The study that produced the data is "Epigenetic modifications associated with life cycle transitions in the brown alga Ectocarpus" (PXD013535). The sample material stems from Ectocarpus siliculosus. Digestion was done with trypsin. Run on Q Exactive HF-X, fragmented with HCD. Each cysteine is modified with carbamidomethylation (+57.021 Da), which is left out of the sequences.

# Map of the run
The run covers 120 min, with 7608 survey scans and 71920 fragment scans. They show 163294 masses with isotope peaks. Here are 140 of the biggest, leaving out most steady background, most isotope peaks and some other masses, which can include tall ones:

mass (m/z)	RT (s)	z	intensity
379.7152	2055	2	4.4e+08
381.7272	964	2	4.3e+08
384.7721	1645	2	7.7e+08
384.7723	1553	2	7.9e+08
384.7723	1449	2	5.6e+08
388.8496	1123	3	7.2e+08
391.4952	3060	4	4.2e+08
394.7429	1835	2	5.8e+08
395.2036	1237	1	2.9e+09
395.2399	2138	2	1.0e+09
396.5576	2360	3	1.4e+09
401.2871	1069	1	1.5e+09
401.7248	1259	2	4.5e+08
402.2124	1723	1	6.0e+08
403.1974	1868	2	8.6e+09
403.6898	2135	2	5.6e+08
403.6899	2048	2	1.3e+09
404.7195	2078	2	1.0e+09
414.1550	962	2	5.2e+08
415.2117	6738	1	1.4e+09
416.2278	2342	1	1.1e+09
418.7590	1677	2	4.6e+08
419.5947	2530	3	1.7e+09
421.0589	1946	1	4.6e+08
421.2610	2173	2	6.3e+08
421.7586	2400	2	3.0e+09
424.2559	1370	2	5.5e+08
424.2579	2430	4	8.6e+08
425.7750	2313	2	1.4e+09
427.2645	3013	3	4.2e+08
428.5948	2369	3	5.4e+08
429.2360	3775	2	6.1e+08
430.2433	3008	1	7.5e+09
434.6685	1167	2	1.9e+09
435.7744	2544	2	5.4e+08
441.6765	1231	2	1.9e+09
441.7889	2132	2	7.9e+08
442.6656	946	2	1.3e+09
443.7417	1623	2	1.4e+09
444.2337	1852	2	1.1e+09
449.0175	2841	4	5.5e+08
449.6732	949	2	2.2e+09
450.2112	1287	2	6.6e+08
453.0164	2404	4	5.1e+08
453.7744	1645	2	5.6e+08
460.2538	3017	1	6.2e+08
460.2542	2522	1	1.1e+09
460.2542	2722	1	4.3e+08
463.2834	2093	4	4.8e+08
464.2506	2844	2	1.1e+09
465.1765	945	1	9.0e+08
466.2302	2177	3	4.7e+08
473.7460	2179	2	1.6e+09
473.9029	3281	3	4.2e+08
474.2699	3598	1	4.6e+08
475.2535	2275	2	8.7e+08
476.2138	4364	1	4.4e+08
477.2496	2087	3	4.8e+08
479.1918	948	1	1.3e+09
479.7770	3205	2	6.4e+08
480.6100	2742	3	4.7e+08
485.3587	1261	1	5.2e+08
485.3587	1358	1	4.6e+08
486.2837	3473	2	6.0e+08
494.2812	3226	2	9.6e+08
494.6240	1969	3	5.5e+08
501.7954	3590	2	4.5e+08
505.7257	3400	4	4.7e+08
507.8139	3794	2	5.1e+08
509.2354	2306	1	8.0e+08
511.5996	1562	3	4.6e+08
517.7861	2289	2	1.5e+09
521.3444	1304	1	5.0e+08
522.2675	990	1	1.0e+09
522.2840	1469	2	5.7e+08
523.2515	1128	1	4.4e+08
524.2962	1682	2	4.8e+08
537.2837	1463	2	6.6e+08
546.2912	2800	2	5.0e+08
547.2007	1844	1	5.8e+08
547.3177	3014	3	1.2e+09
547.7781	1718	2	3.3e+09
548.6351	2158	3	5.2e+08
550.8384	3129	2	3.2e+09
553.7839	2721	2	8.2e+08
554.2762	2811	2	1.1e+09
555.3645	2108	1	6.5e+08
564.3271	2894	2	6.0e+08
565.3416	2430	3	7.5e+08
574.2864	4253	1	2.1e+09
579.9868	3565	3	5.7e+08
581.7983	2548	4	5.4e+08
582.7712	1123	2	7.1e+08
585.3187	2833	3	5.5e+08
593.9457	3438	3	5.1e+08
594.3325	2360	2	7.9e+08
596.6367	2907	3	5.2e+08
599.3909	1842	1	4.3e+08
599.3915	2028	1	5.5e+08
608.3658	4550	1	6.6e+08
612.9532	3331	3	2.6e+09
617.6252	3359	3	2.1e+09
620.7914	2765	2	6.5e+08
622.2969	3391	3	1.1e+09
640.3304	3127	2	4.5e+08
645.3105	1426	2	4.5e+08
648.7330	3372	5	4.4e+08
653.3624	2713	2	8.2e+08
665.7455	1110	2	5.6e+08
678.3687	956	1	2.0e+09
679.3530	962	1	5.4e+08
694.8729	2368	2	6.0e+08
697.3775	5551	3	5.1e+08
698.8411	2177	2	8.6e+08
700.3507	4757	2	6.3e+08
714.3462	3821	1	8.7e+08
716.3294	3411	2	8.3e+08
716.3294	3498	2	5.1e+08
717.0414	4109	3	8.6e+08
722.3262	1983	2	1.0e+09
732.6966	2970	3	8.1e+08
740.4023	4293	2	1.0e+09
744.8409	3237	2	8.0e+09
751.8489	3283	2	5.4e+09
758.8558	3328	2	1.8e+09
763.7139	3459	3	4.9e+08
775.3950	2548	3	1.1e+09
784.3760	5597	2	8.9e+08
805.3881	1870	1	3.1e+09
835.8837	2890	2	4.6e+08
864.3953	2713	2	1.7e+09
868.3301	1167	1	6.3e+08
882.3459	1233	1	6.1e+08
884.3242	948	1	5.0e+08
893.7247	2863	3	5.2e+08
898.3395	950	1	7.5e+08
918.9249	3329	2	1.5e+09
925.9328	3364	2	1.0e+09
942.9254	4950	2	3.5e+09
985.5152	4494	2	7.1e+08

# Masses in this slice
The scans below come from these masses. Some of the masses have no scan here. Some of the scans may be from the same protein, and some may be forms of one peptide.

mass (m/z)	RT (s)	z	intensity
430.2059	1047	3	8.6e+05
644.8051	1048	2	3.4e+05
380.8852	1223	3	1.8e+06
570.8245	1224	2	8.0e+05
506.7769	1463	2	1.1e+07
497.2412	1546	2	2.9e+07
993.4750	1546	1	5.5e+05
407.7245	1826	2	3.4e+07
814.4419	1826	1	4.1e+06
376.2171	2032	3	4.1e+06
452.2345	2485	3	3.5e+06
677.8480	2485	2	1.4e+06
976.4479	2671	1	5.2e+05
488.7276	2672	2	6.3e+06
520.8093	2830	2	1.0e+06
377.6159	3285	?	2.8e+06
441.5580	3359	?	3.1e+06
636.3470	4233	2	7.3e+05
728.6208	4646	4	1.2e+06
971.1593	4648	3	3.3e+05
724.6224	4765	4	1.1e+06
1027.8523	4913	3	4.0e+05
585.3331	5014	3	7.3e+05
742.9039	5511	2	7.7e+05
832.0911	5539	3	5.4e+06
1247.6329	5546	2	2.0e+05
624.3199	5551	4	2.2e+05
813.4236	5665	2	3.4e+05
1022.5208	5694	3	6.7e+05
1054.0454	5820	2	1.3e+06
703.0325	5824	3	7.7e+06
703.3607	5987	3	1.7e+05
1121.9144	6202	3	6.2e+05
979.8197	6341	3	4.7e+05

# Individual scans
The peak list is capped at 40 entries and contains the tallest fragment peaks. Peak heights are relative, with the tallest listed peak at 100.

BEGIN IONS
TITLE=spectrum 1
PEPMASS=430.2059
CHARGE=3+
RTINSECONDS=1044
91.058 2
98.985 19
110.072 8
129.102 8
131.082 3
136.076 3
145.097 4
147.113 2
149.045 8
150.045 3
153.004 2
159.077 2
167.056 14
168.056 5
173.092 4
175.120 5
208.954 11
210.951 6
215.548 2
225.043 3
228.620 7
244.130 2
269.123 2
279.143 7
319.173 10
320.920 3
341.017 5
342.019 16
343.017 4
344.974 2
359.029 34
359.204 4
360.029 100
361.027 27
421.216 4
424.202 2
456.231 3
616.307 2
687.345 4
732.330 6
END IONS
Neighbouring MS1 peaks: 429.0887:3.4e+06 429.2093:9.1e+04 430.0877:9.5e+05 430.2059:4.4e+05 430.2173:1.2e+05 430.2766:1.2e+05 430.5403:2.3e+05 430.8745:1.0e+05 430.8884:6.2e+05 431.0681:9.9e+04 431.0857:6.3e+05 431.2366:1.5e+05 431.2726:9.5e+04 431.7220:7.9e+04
Labelled peaks: 175.120 [y1]; 319.173 [y3]; 456.231 [y4]; 228.620 [y4++]; 279.143 [y5++]; 732.330 [b6]; 269.123 [b2-NH3]; 424.202 [p-H2O+++]; 110.072 [imm H]; 136.076 [imm Y]
Best hit: ERPAYDTHGSR [90%]

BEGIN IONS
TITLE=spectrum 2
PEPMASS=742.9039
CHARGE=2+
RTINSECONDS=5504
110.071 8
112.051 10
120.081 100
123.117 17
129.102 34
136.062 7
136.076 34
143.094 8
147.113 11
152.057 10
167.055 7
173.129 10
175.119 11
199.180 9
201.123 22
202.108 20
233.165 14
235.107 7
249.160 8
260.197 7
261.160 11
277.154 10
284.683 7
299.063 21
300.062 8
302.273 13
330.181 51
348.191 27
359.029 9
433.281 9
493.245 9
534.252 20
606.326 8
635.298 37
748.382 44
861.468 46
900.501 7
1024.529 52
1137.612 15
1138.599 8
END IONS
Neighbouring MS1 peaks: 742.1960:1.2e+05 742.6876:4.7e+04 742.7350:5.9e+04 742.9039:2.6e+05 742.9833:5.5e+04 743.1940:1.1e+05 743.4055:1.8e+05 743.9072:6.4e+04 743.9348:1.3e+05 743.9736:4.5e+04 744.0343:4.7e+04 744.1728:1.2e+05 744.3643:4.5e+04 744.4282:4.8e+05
Labelled peaks: 147.113 [y1]; 534.252 [y5]; 635.298 [y6]; 748.382 [y7]; 861.468 [y8]; 1024.529 [y9]; 1137.612 [y10]; 201.123 [b2]; 348.191 [b3]; 129.102 [y1-H2O]; 330.181 [b3-H2O]; 606.326 [b5-H2O]; 173.129 [a2]; 233.165 [FL-CO internal]; 235.107 [SF internal]; 249.160 [LY-CO internal]; 261.160 [FL internal]; 277.154 [LY internal]; 120.081 [imm F]; 136.076 [imm Y]
Best hit: LSFLYLLTGNTDK [99%]

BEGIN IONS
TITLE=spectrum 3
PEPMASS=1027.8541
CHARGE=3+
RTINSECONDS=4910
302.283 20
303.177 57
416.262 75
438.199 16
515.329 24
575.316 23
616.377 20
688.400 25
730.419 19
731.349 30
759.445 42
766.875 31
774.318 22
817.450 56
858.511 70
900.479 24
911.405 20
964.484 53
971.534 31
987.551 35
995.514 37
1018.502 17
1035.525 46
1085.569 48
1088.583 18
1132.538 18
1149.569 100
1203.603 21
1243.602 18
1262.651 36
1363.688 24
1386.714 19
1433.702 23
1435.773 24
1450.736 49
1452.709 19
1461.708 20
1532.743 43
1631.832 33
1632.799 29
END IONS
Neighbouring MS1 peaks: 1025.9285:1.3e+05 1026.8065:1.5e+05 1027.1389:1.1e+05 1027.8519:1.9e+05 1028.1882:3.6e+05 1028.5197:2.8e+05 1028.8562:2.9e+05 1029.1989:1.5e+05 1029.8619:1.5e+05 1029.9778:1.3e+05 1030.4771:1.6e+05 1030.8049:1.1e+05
Labelled peaks: 303.177 [y2]; 416.262 [y3]; 515.329 [y4]; 616.377 [y5]; 730.419 [y6]; 817.450 [y7]; 964.484 [y8]; 1035.525 [y9]; 1149.569 [y10]; 1262.651 [y11]; 1363.688 [y12]; 1450.736 [y13]; 575.316 [b5]; 688.400 [b6]; 759.445 [b7]; 858.511 [b8]; 987.551 [b9]; 1088.583 [b10]; 1461.708 [b13]; 731.349 [b13++]; 1532.743 [b14]; 766.875 [b14++]; 1631.832 [b15]; 1018.502 [y9-NH3]; 1085.569 [y10-CH4SO]; 1132.538 [y10-NH3]; 1433.702 [y13-NH3]
Best hit: KLDAFLAVETDEEAVSTLNAM(ox)SNTVIQR [99%]

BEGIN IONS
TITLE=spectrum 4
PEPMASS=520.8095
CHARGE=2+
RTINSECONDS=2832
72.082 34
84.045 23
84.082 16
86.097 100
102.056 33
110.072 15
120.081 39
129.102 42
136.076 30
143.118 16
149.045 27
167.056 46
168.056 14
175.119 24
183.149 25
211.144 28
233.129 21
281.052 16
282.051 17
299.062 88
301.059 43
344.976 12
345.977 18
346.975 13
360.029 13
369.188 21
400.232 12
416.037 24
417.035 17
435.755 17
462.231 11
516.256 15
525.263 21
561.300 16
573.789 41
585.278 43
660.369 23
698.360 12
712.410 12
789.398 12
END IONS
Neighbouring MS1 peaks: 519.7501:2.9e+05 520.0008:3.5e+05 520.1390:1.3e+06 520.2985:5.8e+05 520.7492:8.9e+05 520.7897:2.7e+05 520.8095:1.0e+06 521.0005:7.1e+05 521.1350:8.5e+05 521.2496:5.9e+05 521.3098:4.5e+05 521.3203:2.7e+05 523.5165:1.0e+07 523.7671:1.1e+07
Labelled peaks: 175.119 [y1]; 462.231 [y4]; 561.300 [y5]; 660.369 [y6]; 435.755 [y8++]; 143.118 [a2]; 72.082 [imm V]; 84.045 [imm E-H2O]; 86.097 [imm L/I]; 102.056 [imm E]
Best hit: AVPLVVGETR [99%]

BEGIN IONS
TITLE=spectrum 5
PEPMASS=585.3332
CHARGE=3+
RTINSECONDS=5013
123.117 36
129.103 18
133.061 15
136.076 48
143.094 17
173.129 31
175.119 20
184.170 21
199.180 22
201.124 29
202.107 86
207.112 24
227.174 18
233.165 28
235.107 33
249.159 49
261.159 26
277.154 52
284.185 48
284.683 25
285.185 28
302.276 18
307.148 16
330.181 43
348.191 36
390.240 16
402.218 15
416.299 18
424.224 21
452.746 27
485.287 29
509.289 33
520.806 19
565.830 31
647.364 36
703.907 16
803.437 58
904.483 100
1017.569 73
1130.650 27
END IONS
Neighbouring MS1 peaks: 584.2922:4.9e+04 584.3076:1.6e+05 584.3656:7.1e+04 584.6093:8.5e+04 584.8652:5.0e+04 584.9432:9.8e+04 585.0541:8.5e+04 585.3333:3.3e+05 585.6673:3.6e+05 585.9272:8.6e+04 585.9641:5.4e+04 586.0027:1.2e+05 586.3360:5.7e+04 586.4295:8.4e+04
Compared with scan 2, the neutral mass is about 269.18 Da heavier. The peaks in common include scan 2's b2 and b3. Shifted by that mass: that scan's y1 to 416.299 (y3 here), y5 to 803.437 (y7 here), y6 to 904.483 (y8 here), y7 to 1017.569 (y9 here), y8 to 1130.650 (y10 here).
Labelled peaks: 175.119 [y1]; 416.299 [y3]; 803.437 [y7]; 402.218 [y7++]; 904.483 [y8]; 452.746 [y8++]; 1017.569 [y9]; 509.289 [y9++]; 1130.650 [y10]; 565.830 [y10++]; 647.364 [y11++]; 703.907 [y12++]; 201.124 [b2]; 348.191 [b3]; 330.181 [b3-H2O]; 173.129 [a2]; 199.180 [LL-CO internal]; 207.112 [SF-CO internal]; 227.174 [LL internal]; 233.165 [FL-CO internal]; 235.107 [SF internal]; 249.159 [LY-CO internal]; 261.159 [FL internal]; 277.154 [LY internal]; 390.240 [LYL internal]; 424.224 [FLY internal]; 136.076 [imm Y]
Best hit: LSFLYLLTGNTDKLR [99%]

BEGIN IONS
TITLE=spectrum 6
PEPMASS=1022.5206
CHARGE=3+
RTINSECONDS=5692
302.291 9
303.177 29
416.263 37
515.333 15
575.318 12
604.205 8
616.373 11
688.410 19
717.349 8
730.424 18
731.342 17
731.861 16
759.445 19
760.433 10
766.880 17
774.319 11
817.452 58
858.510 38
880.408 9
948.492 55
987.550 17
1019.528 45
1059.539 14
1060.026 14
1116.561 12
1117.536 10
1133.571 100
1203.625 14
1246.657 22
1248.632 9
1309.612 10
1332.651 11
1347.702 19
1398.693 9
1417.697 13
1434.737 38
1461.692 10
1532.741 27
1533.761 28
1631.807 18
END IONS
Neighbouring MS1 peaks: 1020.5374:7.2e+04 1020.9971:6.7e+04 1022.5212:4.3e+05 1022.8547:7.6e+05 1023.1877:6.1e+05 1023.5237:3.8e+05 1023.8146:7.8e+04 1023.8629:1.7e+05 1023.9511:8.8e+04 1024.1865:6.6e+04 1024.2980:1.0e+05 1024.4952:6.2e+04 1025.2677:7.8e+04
Against scan 3, the neutral mass is about 16.00 Da lighter. Recurring here: that scan's b14++, b15, y2, y3, y4, y5, y6 and y7. Shifted by that mass: that scan's y8 to 948.492, y9 to 1019.528, y10 to 1133.571, y11 to 1246.657, y12 to 1347.702.
Labelled peaks: 303.177 [y2]; 416.263 [y3]; 515.333 [y4]; 616.373 [y5]; 730.424 [y6]; 817.452 [y7]; 948.492 [y8]; 1019.528 [y9]; 1133.571 [y10]; 1246.657 [y11]; 1347.702 [y12]; 1434.737 [y13]; 575.318 [b5]; 688.410 [b6]; 759.445 [b7]; 858.510 [b8]; 987.550 [b9]; 1203.625 [b11]; 1332.651 [b12]; 1461.692 [b13]; 1532.741 [b14]; 766.880 [b14++]; 1631.807 [b15]; 1059.539 [b20++]; 1116.561 [y10-NH3]; 1417.697 [y13-NH3]
Best hit: KLDAFLAVETDEEAVSTLNAMSNTVIQR [99%]

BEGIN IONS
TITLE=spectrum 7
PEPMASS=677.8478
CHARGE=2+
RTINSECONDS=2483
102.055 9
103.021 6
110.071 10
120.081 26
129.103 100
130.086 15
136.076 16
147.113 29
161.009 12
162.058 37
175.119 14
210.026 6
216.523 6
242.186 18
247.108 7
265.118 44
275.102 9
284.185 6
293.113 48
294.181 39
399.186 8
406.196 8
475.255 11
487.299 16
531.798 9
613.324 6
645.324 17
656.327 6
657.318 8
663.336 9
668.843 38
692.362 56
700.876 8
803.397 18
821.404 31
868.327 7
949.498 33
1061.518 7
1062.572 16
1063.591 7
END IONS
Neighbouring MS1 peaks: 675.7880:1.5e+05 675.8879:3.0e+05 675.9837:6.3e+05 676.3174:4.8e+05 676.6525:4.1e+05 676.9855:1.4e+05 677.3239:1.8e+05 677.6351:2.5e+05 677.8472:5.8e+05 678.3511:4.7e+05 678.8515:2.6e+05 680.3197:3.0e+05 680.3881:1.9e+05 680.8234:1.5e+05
Labelled peaks: 147.113 [y1]; 294.181 [y2]; 692.362 [y6]; 821.404 [y7]; 949.498 [y8]; 475.255 [y8++]; 531.798 [y9++]; 613.324 [y10++]; 293.113 [b2]; 406.196 [b3]; 663.336 [b5]; 1061.518 [b9]; 129.103 [y1-H2O]; 130.086 [y1-NH3]; 803.397 [y7-H2O]; 275.102 [b2-H2O]; 645.324 [b5-H2O]; 102.055 [a1]; 265.118 [a2]; 668.843 [p-H2O++]; 242.186 [LK internal]; 399.186 [EPTA internal]; 120.081 [imm F]; 136.076 [imm Y]
Best hit: EYLKEPTAEFK [99%]

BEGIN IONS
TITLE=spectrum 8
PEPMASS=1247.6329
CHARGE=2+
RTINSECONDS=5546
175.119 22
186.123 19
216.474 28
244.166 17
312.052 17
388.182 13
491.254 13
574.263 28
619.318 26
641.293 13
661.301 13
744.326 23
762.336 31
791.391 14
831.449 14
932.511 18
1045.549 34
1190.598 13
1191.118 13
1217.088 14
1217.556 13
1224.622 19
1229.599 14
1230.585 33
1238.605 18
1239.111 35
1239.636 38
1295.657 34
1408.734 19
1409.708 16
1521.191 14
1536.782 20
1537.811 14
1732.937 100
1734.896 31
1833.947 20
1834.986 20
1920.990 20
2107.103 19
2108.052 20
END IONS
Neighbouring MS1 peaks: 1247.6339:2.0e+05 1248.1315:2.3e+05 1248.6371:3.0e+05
Labelled peaks: 175.119 [y1]; 491.254 [y4]; 619.318 [y5]; 932.511 [y8]; 1224.622 [y10]; 1295.657 [y11]; 1408.734 [y12]; 1536.782 [y13]; 1732.937 [y15]; 1833.947 [y16]; 1920.990 [y17]; 2107.103 [y18]; 388.182 [b4]; 574.263 [b5]; 661.301 [b6]; 762.336 [b7]; 1045.549 [y18-NH3++]; 744.326 [b7-H2O]; 1238.605 [p-H2O++]; 1239.111 [p-NH3++]; 186.123 [GK internal]
Best hit: DSGKWSTPVQIAYETLVQTTNR [99%]

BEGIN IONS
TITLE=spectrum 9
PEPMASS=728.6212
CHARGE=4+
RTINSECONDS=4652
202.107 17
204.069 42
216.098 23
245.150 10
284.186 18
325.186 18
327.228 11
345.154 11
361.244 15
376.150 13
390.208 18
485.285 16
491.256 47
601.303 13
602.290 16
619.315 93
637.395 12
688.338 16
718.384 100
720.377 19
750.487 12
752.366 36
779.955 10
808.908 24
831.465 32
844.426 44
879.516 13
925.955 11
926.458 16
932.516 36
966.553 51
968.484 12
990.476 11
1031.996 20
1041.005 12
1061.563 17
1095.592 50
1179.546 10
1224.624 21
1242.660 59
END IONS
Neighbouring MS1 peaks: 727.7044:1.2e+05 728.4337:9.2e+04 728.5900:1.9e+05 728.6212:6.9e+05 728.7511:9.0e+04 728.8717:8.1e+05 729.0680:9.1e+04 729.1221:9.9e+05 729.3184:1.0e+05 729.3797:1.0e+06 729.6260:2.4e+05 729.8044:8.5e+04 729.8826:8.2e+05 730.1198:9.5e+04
Against scan 8, this peptide measures about 417.20 Da heavier. Shared peaks include that scan's y4, y5, y8 and y10. Shifted by that mass: that scan's b7 to 1179.546 (b11 here).
Labelled peaks: 390.208 [y3]; 491.256 [y4]; 619.315 [y5]; 718.384 [y6]; 831.465 [y7]; 932.516 [y8]; 1061.563 [y9]; 1224.624 [y10]; 1179.546 [b11]; 688.338 [b13++]; 752.366 [b14++]; 808.908 [b15++]; 844.426 [b16++]; 925.955 [b17++]; 990.476 [b18++]; 1041.005 [b19++]; 601.303 [y5-H2O]; 602.290 [y5-NH3]; 1031.996 [b19-H2O++]; 216.098 [TN internal]; 325.186 [PVQ internal]; 926.458 [b17++ M+1]
Best hit: AAM(ox)KDSGKWSTPVQIAYETLVQTTNR [90%]

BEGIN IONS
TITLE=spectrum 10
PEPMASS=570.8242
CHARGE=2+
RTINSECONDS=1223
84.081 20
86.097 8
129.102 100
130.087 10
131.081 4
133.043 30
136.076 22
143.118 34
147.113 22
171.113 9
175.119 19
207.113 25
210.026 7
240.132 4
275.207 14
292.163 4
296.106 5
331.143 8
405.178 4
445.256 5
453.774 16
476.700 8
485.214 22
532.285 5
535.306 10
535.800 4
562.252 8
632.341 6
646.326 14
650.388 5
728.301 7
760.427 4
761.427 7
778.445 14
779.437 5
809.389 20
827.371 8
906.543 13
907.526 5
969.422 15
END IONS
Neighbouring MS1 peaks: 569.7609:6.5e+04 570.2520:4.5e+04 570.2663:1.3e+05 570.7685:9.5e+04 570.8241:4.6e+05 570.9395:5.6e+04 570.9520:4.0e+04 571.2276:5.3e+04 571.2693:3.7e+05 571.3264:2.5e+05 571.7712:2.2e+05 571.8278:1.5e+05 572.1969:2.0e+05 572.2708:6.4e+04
Labelled peaks: 147.113 [y1]; 275.207 [y2]; 650.388 [y5]; 778.445 [y6]; 906.543 [y7]; 453.774 [y7++]; 535.306 [y8++]; 129.102 [y1-H2O]; 130.087 [y1-NH3]; 445.256 [y7-NH3++]; 207.113 [a2]; 405.178 [QEF internal]; 84.081 [imm K-NH3]; 136.076 [imm Y]
Best hit: AYKQEFVKK [99%]

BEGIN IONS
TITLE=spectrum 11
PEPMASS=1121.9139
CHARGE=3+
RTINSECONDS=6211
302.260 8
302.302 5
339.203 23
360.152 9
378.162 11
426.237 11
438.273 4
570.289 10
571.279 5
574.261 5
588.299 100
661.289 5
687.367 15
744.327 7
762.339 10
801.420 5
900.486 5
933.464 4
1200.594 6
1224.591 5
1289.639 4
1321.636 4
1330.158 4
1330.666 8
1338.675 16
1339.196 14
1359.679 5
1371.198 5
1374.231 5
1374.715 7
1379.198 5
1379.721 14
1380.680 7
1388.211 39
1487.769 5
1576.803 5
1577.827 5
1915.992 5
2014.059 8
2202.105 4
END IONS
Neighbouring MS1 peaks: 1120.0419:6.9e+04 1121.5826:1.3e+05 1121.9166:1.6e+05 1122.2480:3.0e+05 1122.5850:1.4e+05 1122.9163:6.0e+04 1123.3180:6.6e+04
Labelled peaks: 378.162 [y4]; 588.299 [y6]; 687.367 [y7]; 1487.769 [y14]; 574.261 [b5]; 661.289 [b6]; 762.339 [b7]; 1338.675 [b24++]; 1388.211 [b25++]; 360.152 [y4-H2O]; 570.289 [y6-H2O]; 571.279 [y6-NH3]; 744.327 [b7-H2O]; 1330.158 [b24-NH3++]; 1379.198 [b25-H2O++]; 1379.721 [b25-NH3++]; 339.203 [PLQ internal]; 1330.666 [b24-NH3++ M+1]
Best hit: DSGKWSTPVQIAYETLVQTTNRTVVPLQSGS with an M+1 precursor [60%]

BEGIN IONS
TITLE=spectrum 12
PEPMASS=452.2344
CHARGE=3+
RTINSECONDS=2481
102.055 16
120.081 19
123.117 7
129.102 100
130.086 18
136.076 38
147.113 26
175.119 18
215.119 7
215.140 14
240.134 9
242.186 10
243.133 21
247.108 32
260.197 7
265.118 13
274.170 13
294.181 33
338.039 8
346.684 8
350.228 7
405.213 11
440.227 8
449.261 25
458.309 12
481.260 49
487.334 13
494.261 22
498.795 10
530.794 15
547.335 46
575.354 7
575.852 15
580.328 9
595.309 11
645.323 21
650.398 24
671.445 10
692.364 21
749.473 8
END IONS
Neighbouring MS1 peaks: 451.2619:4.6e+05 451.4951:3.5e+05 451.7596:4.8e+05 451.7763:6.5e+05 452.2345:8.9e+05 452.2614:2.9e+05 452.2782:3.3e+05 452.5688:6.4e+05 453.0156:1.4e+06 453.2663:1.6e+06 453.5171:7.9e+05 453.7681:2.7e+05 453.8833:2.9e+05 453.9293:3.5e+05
The same neutral mass as scan 7, at another charge and at about the same time. Recurring here: that scan's y1, y2 and y6.
Labelled peaks: 147.113 [y1]; 294.181 [y2]; 494.261 [y4]; 595.309 [y5]; 692.364 [y6]; 346.684 [y6++]; 129.102 [y1-H2O]; 130.086 [y1-NH3]; 405.213 [y3-H2O]; 645.323 [b5-H2O]; 102.055 [a1]; 265.118 [a2]; 120.081 [imm F]; 136.076 [imm Y]
Best hit: EYLKEPTAEFK [99%]

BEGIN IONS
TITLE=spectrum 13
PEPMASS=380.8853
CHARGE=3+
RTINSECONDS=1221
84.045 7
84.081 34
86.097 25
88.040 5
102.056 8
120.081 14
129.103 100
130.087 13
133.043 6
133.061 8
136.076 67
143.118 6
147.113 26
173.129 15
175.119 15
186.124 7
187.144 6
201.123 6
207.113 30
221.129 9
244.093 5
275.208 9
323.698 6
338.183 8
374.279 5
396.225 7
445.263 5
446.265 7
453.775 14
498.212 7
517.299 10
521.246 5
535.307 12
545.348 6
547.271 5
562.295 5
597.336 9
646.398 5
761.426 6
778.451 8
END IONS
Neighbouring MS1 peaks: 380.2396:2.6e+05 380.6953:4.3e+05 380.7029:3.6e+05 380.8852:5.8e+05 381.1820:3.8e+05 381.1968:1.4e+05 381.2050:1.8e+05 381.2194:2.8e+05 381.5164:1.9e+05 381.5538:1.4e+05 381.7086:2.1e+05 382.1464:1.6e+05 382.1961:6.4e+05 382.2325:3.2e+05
The same neutral mass as scan 10, at another charge and at about the same time. Shared peaks include scan 10's y1, y2, y6, y7++ and y8++.
Labelled peaks: 147.113 [y1]; 275.208 [y2]; 374.279 [y3]; 778.451 [y6]; 453.775 [y7++]; 535.307 [y8++]; 129.103 [y1-H2O]; 130.087 [y1-NH3]; 761.426 [y6-NH3]; 445.263 [y7-NH3++]; 207.113 [a2]; 84.045 [imm E-H2O]; 84.081 [imm K-NH3]; 102.056 [imm E]; 120.081 [imm F]; 136.076 [imm Y]
Best hit: AYKQEFVKK [99%]

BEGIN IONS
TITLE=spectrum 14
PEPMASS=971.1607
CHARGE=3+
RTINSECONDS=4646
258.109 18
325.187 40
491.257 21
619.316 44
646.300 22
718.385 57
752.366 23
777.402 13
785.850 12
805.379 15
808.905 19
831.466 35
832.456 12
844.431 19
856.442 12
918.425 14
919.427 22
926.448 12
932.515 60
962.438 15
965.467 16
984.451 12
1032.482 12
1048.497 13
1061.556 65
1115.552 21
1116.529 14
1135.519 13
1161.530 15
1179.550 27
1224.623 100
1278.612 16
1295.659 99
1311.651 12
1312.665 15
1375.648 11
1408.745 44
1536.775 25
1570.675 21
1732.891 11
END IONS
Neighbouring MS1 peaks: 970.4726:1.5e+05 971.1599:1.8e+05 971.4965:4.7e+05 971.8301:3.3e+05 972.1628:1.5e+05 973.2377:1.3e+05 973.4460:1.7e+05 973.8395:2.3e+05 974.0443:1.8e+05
Same neutral mass as scan 9, in a different charge state and at about the same time. Shared peaks include scan 9's b16++, y4, y5, y6, y7, y8, y9 and y10.
Labelled peaks: 491.257 [y4]; 619.316 [y5]; 718.385 [y6]; 831.466 [y7]; 932.515 [y8]; 1061.556 [y9]; 1224.623 [y10]; 1295.659 [y11]; 1408.745 [y12]; 805.379 [b8]; 1179.550 [b11]; 1375.648 [b13]; 752.366 [b14++]; 808.905 [b15++]; 844.431 [b16++]; 1115.552 [b11-CH4SO]; 1161.530 [b11-H2O]; 1032.482 [b19-NH3++]; 325.187 [PVQ internal]
Best hit: AAM(ox)KDSGKWSTPVQIAYETLVQTTNR [90%]

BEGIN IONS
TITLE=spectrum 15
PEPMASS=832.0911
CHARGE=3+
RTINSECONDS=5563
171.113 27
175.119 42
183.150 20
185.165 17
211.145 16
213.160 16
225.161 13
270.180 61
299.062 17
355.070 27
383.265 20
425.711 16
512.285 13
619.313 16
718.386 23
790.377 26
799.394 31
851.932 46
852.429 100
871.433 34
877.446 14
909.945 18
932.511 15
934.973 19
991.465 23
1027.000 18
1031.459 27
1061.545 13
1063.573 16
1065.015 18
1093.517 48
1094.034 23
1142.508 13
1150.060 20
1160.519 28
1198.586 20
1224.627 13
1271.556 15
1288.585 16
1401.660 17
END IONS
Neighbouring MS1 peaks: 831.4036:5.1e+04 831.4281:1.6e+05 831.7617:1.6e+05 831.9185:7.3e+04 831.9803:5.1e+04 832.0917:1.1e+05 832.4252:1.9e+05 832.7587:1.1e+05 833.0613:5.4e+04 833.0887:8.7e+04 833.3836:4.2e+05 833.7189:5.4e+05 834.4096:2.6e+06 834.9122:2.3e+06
Same neutral mass as scan 8, in a different charge state and at about the same time. Recurring here: scan 8's y1, y5, y8 and y10.
Labelled peaks: 175.119 [y1]; 619.313 [y5]; 718.386 [y6]; 932.511 [y8]; 1061.545 [y9]; 1224.627 [y10]
Best hit: DSGKWSTPVQIAYETLVQTTNR [90%]

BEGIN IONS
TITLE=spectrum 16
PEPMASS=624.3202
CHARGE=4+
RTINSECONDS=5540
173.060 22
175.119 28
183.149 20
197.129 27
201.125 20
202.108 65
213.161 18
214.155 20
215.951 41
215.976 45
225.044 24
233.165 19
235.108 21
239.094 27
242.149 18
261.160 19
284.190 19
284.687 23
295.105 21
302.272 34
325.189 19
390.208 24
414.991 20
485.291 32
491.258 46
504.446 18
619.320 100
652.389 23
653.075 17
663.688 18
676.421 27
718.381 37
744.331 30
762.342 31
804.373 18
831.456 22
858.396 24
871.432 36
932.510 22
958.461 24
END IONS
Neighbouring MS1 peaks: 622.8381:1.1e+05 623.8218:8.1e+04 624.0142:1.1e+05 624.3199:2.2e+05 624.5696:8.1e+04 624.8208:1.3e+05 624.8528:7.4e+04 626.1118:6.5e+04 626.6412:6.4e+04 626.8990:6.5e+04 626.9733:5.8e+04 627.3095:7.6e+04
The same neutral mass as scan 15, in a different charge state and at about the same time. Shared peaks include that scan's y1, y5, y6 and y8.
Labelled peaks: 175.119 [y1]; 390.208 [y3]; 491.258 [y4]; 619.320 [y5]; 718.381 [y6]; 831.456 [y7]; 932.510 [y8]; 762.342 [b7]; 958.461 [b9]; 744.331 [b7-H2O]
Best hit: DSGKWSTPVQIAYETLVQTTNR [90%]

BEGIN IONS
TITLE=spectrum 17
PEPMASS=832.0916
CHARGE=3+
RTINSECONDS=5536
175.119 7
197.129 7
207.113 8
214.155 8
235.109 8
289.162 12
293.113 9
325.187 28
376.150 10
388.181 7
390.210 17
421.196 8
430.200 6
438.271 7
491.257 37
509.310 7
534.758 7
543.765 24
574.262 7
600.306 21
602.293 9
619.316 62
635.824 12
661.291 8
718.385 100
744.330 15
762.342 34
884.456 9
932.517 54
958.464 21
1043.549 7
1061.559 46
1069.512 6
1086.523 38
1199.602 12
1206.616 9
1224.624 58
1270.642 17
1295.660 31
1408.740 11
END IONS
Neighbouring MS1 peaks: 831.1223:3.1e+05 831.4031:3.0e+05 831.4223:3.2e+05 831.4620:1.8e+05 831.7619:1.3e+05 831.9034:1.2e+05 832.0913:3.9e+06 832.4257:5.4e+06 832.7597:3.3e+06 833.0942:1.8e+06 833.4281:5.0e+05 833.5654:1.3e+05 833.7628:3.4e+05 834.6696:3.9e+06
The same neutral mass as scan 16, at another charge and at about the same time. Shared peaks include that scan's b7, b9, y1, y3, y4, y5, y6 and y8.
Labelled peaks: 175.119 [y1]; 289.162 [y2]; 390.210 [y3]; 491.257 [y4]; 619.316 [y5]; 718.385 [y6]; 932.517 [y8]; 1061.559 [y9]; 1224.624 [y10]; 1295.660 [y11]; 1408.740 [y12]; 388.181 [b4]; 574.262 [b5]; 661.291 [b6]; 762.342 [b7]; 430.200 [b8++]; 958.464 [b9]; 1086.523 [b10]; 543.765 [b10++]; 1199.602 [b11]; 600.306 [b11++]; 1270.642 [b12]; 635.824 [b12++]; 602.293 [y5-NH3]; 1043.549 [y9-H2O]; 1206.616 [y10-H2O]; 744.330 [b7-H2O]; 421.196 [b8-H2O++]; 534.758 [b10-H2O++]; 197.129 [PV internal]; 207.113 [AY-CO internal]; 235.109 [AY internal]; 293.113 [YE internal]; 325.187 [PVQ internal]; 438.271 [PVQI internal]; 509.310 [PVQIA internal]
Best hit: DSGKWSTPVQIAYETLVQTTNR [99%]

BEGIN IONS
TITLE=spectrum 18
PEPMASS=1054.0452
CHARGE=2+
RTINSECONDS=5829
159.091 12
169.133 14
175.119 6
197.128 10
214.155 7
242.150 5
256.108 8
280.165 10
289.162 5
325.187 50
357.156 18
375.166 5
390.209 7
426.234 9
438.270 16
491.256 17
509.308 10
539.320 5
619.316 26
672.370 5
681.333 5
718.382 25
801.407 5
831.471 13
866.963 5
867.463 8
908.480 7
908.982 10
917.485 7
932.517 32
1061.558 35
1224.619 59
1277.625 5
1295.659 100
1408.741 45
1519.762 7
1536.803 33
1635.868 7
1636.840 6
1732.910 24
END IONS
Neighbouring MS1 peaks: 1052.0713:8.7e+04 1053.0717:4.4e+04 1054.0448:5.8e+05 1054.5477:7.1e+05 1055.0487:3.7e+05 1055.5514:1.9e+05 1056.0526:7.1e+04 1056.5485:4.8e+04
Relative to scan 8, the neutral mass is about 387.18 Da lighter. The peaks in common include scan 8's y4, y5, y8, y10, y11, y12, y13 and y15. Shifted by that mass: that scan's b7 to 375.166 (b3 here).
Labelled peaks: 175.119 [y1]; 289.162 [y2]; 390.209 [y3]; 491.256 [y4]; 619.316 [y5]; 718.382 [y6]; 831.471 [y7]; 932.517 [y8]; 1061.558 [y9]; 1224.619 [y10]; 1295.659 [y11]; 1408.741 [y12]; 1536.803 [y13]; 1635.868 [y14]; 1732.910 [y15]; 866.963 [y15++]; 917.485 [y16++]; 375.166 [b3]; 1519.762 [y13-NH3]; 908.480 [y16-H2O++]; 908.982 [y16-NH3++]; 256.108 [b2-H2O]; 357.156 [b3-H2O]; 681.333 [b6-H2O]; 169.133 [PV-CO internal]; 197.128 [PV internal]; 214.155 [QI-CO internal]; 242.150 [QI internal]; 325.187 [PVQ internal]; 426.234 [TPVQ internal]; 438.270 [PVQI internal]; 509.308 [PVQIA internal]; 672.370 [PVQIAY internal]; 159.091 [imm W]; 867.463 [y15++ M+1]
Best hit: WSTPVQIAYETLVQTTNR [99%]

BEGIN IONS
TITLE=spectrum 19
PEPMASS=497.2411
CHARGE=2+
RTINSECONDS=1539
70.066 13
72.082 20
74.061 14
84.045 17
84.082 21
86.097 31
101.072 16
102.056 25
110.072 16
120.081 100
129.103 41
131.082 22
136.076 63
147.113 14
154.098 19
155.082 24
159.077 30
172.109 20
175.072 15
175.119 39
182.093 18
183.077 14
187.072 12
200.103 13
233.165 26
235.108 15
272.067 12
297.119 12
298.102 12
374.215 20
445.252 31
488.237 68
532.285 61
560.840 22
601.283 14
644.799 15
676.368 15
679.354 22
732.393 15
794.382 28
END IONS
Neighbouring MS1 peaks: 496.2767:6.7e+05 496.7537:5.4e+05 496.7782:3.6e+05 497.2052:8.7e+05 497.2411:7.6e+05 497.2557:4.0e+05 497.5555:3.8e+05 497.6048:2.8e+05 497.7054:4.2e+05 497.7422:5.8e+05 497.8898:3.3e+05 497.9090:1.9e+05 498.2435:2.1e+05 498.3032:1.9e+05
Labelled peaks: 175.119 [y1]; 374.215 [y3]; 445.252 [y4]; 532.285 [y5]; 679.354 [y6]; 794.382 [y7]; 200.103 [b2]; 182.093 [b2-H2O]; 183.077 [b2-NH3]; 297.119 [b3-H2O]; 298.102 [b3-NH3]; 101.072 [a1]; 172.109 [a2]; 488.237 [p-H2O++]; 131.082 [SA-CO internal]; 159.077 [SA internal]; 187.072 [AD internal]; 235.108 [FS internal]; 84.045 [imm Q-NH3]; 120.081 [imm F]
Best hit: QADFSAAQR [99%]

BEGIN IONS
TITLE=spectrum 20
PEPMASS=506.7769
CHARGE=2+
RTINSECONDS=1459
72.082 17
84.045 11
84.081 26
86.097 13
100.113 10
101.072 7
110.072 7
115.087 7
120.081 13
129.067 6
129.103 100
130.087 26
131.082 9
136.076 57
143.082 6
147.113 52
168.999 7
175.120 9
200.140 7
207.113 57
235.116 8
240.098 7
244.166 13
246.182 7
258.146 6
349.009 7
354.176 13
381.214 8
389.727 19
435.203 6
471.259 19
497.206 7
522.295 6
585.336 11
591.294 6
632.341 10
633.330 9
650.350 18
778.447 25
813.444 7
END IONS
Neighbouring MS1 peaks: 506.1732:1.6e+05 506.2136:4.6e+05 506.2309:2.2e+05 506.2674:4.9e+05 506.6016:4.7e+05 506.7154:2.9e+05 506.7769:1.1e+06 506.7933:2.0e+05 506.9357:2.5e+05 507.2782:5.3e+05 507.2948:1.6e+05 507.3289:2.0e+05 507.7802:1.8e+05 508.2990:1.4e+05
Relative to scan 10, this peptide measures about 128.09 Da lighter. The peaks in common include scan 10's y1. Shifted by that mass, divided by the ion's charge: that scan's y5 to 522.295 (y4 here), y6 to 650.350 (y5 here), y7 to 778.447 (y6 here), y7++ to 389.727 (y6++ here), y8++ to 471.259 (y7++ here).
Labelled peaks: 147.113 [y1]; 246.182 [y2]; 522.295 [y4]; 650.350 [y5]; 778.447 [y6]; 389.727 [y6++]; 471.259 [y7++]; 129.103 [y1-H2O]; 130.087 [y1-NH3]; 632.341 [y5-H2O]; 633.330 [y5-NH3]; 381.214 [y6-NH3++]; 207.113 [a2]; 72.082 [imm V]; 84.045 [imm E-H2O]; 84.081 [imm K-NH3]; 101.072 [imm Q]; 120.081 [imm F]; 136.076 [imm Y]
Best hit: AYKQEFVK [99%]

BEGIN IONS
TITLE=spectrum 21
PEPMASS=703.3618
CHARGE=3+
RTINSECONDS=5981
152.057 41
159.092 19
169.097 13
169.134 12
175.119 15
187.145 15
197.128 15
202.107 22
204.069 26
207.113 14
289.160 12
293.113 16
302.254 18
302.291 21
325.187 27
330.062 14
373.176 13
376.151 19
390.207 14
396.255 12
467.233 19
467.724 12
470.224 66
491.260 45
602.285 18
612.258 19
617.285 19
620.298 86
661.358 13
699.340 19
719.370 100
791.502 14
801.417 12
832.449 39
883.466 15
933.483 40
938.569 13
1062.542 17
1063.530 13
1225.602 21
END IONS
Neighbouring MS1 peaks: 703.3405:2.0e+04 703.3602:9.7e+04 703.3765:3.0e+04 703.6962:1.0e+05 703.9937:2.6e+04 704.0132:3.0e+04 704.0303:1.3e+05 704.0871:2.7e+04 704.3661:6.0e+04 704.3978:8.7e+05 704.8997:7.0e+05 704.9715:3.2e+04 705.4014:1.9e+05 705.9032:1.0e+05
Compared with scan 18, this peptide measures about 0.99 Da heavier. The peaks in common include scan 18's y1, y2, y3 and y4. Shifted by that mass: scan 18's y5 to 620.298, y6 to 719.370, y7 to 832.449, y9 to 1062.542, y10 to 1225.602.
Labelled peaks: 175.119 [y1]; 289.160 [y2]; 390.207 [y3]; 491.260 [y4]; 620.298 [y5]; 719.370 [y6]; 832.449 [y7]; 933.483 [y8]; 1062.542 [y9]; 1225.602 [y10]; 699.340 [b6]; 883.466 [b8]; 373.176 [y3-NH3]; 602.285 [y5-H2O]; 169.134 [PV-CO internal]; 197.128 [PV internal]; 293.113 [YE internal]; 325.187 [PVQ internal]; 159.092 [imm W]
Best hit: WSTPVQIAYETLVQ(deam)TTNR [99%]

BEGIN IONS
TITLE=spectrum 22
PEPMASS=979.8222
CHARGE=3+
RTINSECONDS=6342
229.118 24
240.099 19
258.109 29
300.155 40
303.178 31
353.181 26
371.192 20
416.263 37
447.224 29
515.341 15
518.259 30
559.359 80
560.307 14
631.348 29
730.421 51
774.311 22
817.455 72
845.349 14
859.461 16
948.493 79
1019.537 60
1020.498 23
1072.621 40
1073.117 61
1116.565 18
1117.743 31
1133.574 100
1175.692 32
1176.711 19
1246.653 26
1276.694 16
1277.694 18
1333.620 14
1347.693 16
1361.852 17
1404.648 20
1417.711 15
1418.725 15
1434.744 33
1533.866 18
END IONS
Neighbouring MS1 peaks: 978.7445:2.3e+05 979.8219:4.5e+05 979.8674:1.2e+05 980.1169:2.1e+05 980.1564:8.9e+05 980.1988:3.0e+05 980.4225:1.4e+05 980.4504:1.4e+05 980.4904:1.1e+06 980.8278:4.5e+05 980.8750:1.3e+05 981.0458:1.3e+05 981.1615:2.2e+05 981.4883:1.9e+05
Compared with scan 6, the neutral mass is about 128.10 Da lighter. Shared peaks include that scan's y3, y7, y8, y9, y10, y11, y12 and y13. Moved by the same mass: scan 6's b5 to 447.224 (b4 here), b6 to 560.307 (b5 here), b7 to 631.348 (b6 here), b8 to 730.421 (b7 here), b9 to 859.461 (b8 here).
Labelled peaks: 303.178 [y2]; 416.263 [y3]; 817.455 [y7]; 948.493 [y8]; 1019.537 [y9]; 1133.574 [y10]; 1246.653 [y11]; 1347.693 [y12]; 1434.744 [y13]; 229.118 [b2]; 300.155 [b3]; 447.224 [b4]; 560.307 [b5]; 631.348 [b6]; 730.421 [b7]; 859.461 [b8]; 1333.620 [b12]; 1404.648 [b13]; 1116.565 [y10-NH3]; 1417.711 [y13-NH3]; 1418.725 [y13-NH3 M+1]
Best hit: LDAFLAVETDEEAVSTLNAMSNTVIQR [99%]

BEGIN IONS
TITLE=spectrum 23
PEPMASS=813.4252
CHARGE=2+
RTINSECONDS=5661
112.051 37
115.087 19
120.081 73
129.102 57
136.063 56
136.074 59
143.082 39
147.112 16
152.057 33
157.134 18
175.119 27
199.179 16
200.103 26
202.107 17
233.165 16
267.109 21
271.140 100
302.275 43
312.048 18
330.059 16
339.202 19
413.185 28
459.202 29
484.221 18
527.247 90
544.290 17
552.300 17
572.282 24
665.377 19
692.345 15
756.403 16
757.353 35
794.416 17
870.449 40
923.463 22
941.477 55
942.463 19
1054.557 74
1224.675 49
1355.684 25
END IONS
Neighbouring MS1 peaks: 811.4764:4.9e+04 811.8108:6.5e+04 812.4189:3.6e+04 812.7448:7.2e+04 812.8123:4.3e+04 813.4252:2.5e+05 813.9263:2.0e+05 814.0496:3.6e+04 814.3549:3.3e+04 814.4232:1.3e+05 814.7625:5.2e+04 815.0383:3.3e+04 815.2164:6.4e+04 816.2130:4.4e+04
Labelled peaks: no assignments
Best hit: unidentified

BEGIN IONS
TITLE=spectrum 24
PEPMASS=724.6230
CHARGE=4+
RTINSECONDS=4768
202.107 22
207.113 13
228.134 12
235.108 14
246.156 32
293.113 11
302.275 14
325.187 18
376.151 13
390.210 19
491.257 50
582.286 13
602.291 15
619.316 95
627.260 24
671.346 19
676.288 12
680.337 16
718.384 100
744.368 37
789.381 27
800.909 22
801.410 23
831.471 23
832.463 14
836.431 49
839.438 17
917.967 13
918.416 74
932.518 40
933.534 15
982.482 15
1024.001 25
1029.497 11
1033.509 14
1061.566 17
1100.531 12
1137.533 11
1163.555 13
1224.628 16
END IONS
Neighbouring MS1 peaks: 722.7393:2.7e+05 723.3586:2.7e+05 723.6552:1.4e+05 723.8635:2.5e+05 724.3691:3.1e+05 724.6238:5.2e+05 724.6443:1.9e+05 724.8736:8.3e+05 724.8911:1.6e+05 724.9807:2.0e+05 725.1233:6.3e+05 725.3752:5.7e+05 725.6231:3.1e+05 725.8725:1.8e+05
Relative to scan 9, the neutral mass is about 15.99 Da lighter. Shared peaks include scan 9's y3, y4, y5, y6, y7, y8, y9 and y10. Shifted by that mass, divided by the ion's charge: that scan's b11 to 1163.555, b13++ to 680.337, b14++ to 744.368, b15++ to 800.909, b16++ to 836.431.
Labelled peaks: 390.210 [y3]; 491.257 [y4]; 619.316 [y5]; 718.384 [y6]; 831.471 [y7]; 932.518 [y8]; 1061.566 [y9]; 1224.628 [y10]; 1163.555 [b11]; 582.286 [b11++]; 680.337 [b13++]; 744.368 [b14++]; 800.909 [b15++]; 836.431 [b16++]; 917.967 [b17++]; 982.482 [b18++]; 602.291 [y5-NH3]; 1024.001 [b19-H2O++]; 207.113 [AY-CO internal]; 228.134 [VQ internal]; 235.108 [AY internal]; 293.113 [YE internal]; 325.187 [PVQ internal]; 801.410 [b15++ M+1]
Best hit: AAMKDSGKWSTPVQIAYETLVQTTNR [99%]

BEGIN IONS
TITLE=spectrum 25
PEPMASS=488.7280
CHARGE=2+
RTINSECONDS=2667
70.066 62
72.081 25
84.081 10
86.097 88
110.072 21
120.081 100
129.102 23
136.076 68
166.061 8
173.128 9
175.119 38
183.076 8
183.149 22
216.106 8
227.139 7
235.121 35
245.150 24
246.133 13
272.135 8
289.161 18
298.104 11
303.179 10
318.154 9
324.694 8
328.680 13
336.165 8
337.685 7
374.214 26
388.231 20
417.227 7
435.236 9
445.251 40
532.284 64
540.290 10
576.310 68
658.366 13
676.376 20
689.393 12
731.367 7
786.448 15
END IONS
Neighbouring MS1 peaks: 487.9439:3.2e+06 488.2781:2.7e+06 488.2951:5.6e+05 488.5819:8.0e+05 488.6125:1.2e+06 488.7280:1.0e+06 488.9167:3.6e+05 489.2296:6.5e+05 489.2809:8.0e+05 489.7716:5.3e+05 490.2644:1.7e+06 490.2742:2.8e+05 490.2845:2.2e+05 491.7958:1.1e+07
Against scan 19, the neutral mass is about 17.03 Da lighter. Recurring here: scan 19's y1, y3, y4 and y5. Moved by the same mass: scan 19's b2 to 183.076.
Labelled peaks: 175.119 [y1]; 303.179 [y2]; 374.214 [y3]; 445.251 [y4]; 532.284 [y5]; 183.076 [b2]; 298.104 [b3]; 120.081 [imm F]
Best hit: (pyro)-QADFSAAQR [99%]
Probable second peptide in the scan: AGIPHTVPLSTVNR [z=3] - 289.161 [y2]; 388.231 [y3]; 576.310 [y5]; 676.376 [b7]; 689.393 [y6]; 786.448 [y7]

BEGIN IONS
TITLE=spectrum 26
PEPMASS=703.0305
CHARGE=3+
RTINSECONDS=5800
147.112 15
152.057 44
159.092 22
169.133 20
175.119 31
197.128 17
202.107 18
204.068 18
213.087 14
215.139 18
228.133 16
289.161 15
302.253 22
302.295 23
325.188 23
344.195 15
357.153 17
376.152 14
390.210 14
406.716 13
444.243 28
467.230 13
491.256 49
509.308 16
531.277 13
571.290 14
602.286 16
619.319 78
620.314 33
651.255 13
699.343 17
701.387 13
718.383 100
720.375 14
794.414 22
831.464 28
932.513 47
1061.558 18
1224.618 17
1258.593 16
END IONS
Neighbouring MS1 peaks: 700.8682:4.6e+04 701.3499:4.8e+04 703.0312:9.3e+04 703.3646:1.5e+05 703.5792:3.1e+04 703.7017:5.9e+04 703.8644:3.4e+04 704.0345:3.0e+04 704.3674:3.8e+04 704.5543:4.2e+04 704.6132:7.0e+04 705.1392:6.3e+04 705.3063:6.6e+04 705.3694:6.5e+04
The same neutral mass as scan 18, at another charge and at about the same time. The peaks in common include that scan's y3, y4, y5, y6, y7, y8, y9 and y10.
Labelled peaks: 175.119 [y1]; 289.161 [y2]; 390.210 [y3]; 491.256 [y4]; 619.319 [y5]; 718.383 [y6]; 831.464 [y7]; 932.513 [y8]; 1061.558 [y9]; 531.277 [y9++]; 1224.618 [y10]; 571.290 [b5]; 699.343 [b6]; 602.286 [y5-NH3]; 357.153 [b3-H2O]; 794.414 [b7-H2O]; 169.133 [PV-CO internal]; 197.128 [PV internal]; 215.139 [TL internal]; 228.133 [VQ internal]; 325.188 [PVQ internal]; 509.308 [PVQIA internal]; 159.092 [imm W]
Best hit: WSTPVQIAYETLVQTTNR [99%]

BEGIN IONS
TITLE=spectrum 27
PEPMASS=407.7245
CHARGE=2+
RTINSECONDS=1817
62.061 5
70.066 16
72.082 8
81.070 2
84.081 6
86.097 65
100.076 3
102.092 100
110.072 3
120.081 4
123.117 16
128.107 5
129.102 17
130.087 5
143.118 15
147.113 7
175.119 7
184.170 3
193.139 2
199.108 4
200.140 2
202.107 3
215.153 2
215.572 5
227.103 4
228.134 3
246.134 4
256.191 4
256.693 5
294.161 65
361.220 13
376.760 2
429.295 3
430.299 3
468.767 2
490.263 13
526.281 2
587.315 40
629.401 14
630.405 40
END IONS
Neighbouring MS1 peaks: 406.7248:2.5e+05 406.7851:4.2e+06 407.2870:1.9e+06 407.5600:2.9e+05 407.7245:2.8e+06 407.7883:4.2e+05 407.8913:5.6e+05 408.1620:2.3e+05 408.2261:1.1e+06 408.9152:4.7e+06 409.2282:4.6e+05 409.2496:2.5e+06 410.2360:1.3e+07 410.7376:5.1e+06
Labelled peaks: 175.119 [y1]; 361.220 [y3]; 490.263 [y4]; 587.315 [y5]; 294.161 [y5++]; 228.134 [b3]; 200.140 [a3]; 199.108 [PE-CO internal]; 227.103 [PE internal]; 70.066 [imm P]; 72.082 [imm V]; 86.097 [imm L/I]
Best hit: GGLPESVR [95%]

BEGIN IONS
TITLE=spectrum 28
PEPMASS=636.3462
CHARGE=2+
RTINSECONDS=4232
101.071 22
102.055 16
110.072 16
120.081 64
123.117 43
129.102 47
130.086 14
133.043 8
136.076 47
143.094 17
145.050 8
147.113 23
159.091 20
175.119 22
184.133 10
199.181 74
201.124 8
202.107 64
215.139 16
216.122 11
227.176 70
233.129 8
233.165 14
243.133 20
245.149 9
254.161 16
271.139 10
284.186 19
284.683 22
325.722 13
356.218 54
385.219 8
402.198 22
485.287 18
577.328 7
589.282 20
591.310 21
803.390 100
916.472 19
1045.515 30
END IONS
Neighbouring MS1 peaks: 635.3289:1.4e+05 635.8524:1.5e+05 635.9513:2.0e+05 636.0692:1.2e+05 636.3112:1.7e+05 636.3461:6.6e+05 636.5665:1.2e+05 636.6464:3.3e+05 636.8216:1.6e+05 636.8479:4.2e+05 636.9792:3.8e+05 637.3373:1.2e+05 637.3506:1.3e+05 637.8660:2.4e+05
Labelled peaks: 175.119 [y1]; 591.310 [y5]; 803.390 [y7]; 402.198 [y7++]; 916.472 [y8]; 1045.515 [y9]; 227.176 [b2]; 356.218 [b3]; 199.181 [a2]; 102.055 [imm E]
Best hit: LLELPDLSSER [99%]

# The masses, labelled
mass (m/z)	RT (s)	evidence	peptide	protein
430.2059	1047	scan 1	ERPAYDTHGSR	CPC23
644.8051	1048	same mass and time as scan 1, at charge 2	ERPAYDTHGSR	CPC23
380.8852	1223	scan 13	AYKQEFVKK	Uncharacterized protein (D7FRY6)
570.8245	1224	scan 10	AYKQEFVKK	Uncharacterized protein (D7FRY6)
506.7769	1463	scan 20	AYKQEFVK	Uncharacterized protein (D7FRY6)
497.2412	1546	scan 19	QADFSAAQR	Uncharacterized protein (D7FRY6)
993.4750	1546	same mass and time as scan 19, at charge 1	QADFSAAQR	Uncharacterized protein (D7FRY6)
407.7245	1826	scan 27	GGLPESVR	Uncharacterized protein (D7FRY6)
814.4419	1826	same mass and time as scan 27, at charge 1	GGLPESVR	Uncharacterized protein (D7FRY6)
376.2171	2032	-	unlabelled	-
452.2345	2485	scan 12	EYLKEPTAEFK	Uncharacterized protein (D7FRY6)
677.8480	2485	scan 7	EYLKEPTAEFK	Uncharacterized protein (D7FRY6)
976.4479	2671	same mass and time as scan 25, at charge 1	(pyro)-QADFSAAQR	Uncharacterized protein (D7FRY6)
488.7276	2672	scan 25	(pyro)-QADFSAAQR	Uncharacterized protein (D7FRY6)
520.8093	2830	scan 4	AVPLVVGETR	CPC23
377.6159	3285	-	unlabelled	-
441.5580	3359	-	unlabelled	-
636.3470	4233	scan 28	LLELPDLSSER	CPC23
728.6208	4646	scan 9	AAM(ox)KDSGKWSTPVQIAYETLVQTTNR	Uncharacterized protein (D7FRY6)
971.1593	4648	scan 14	AAM(ox)KDSGKWSTPVQIAYETLVQTTNR	Uncharacterized protein (D7FRY6)
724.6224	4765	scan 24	AAMKDSGKWSTPVQIAYETLVQTTNR	Uncharacterized protein (D7FRY6)
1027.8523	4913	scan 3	KLDAFLAVETDEEAVSTLNAM(ox)SNTVIQR	Uncharacterized protein (D7FRY6)
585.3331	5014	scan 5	LSFLYLLTGNTDKLR	CPC23
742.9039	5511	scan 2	LSFLYLLTGNTDK	CPC23
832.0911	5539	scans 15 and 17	DSGKWSTPVQIAYETLVQTTNR	Uncharacterized protein (D7FRY6)
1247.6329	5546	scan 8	DSGKWSTPVQIAYETLVQTTNR	Uncharacterized protein (D7FRY6)
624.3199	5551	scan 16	DSGKWSTPVQIAYETLVQTTNR	Uncharacterized protein (D7FRY6)
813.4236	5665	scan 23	unlabelled	-
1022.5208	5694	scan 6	KLDAFLAVETDEEAVSTLNAMSNTVIQR	Uncharacterized protein (D7FRY6)
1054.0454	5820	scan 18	WSTPVQIAYETLVQTTNR	Uncharacterized protein (D7FRY6)
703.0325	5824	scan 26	WSTPVQIAYETLVQTTNR	Uncharacterized protein (D7FRY6)
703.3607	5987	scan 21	WSTPVQIAYETLVQ(deam)TTNR	Uncharacterized protein (D7FRY6)
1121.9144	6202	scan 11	DSGKWSTPVQIAYETLVQTTNRTVVPLQSGS with an M+1 precursor (uncertain)	Uncharacterized protein (D7FRY6), if the peptide is right
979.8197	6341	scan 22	LDAFLAVETDEEAVSTLNAMSNTVIQR	Uncharacterized protein (D7FRY6)

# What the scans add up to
- Scans 1, 2, 4, 5 and 28: 5 peptides of Coatomer subunit alpha (CPC23, D8LL95). These scans cover residues 325-335, 720-734, 1067-1076 and 1155-1165 of its 1258 residues.
- Scans 3, 6, 7, 8, 9, 10, 12, 13, 14, 15, 16, 17, 18, 19, 20, 21, 22, 24, 25, 26 and 27: 10 peptides of Uncharacterized protein (Esi_0223_0035, D7FRY6). These scans cover residues 82-92, 98-150 and 163-188 of its 197 residues. Scan 11 may belong here too.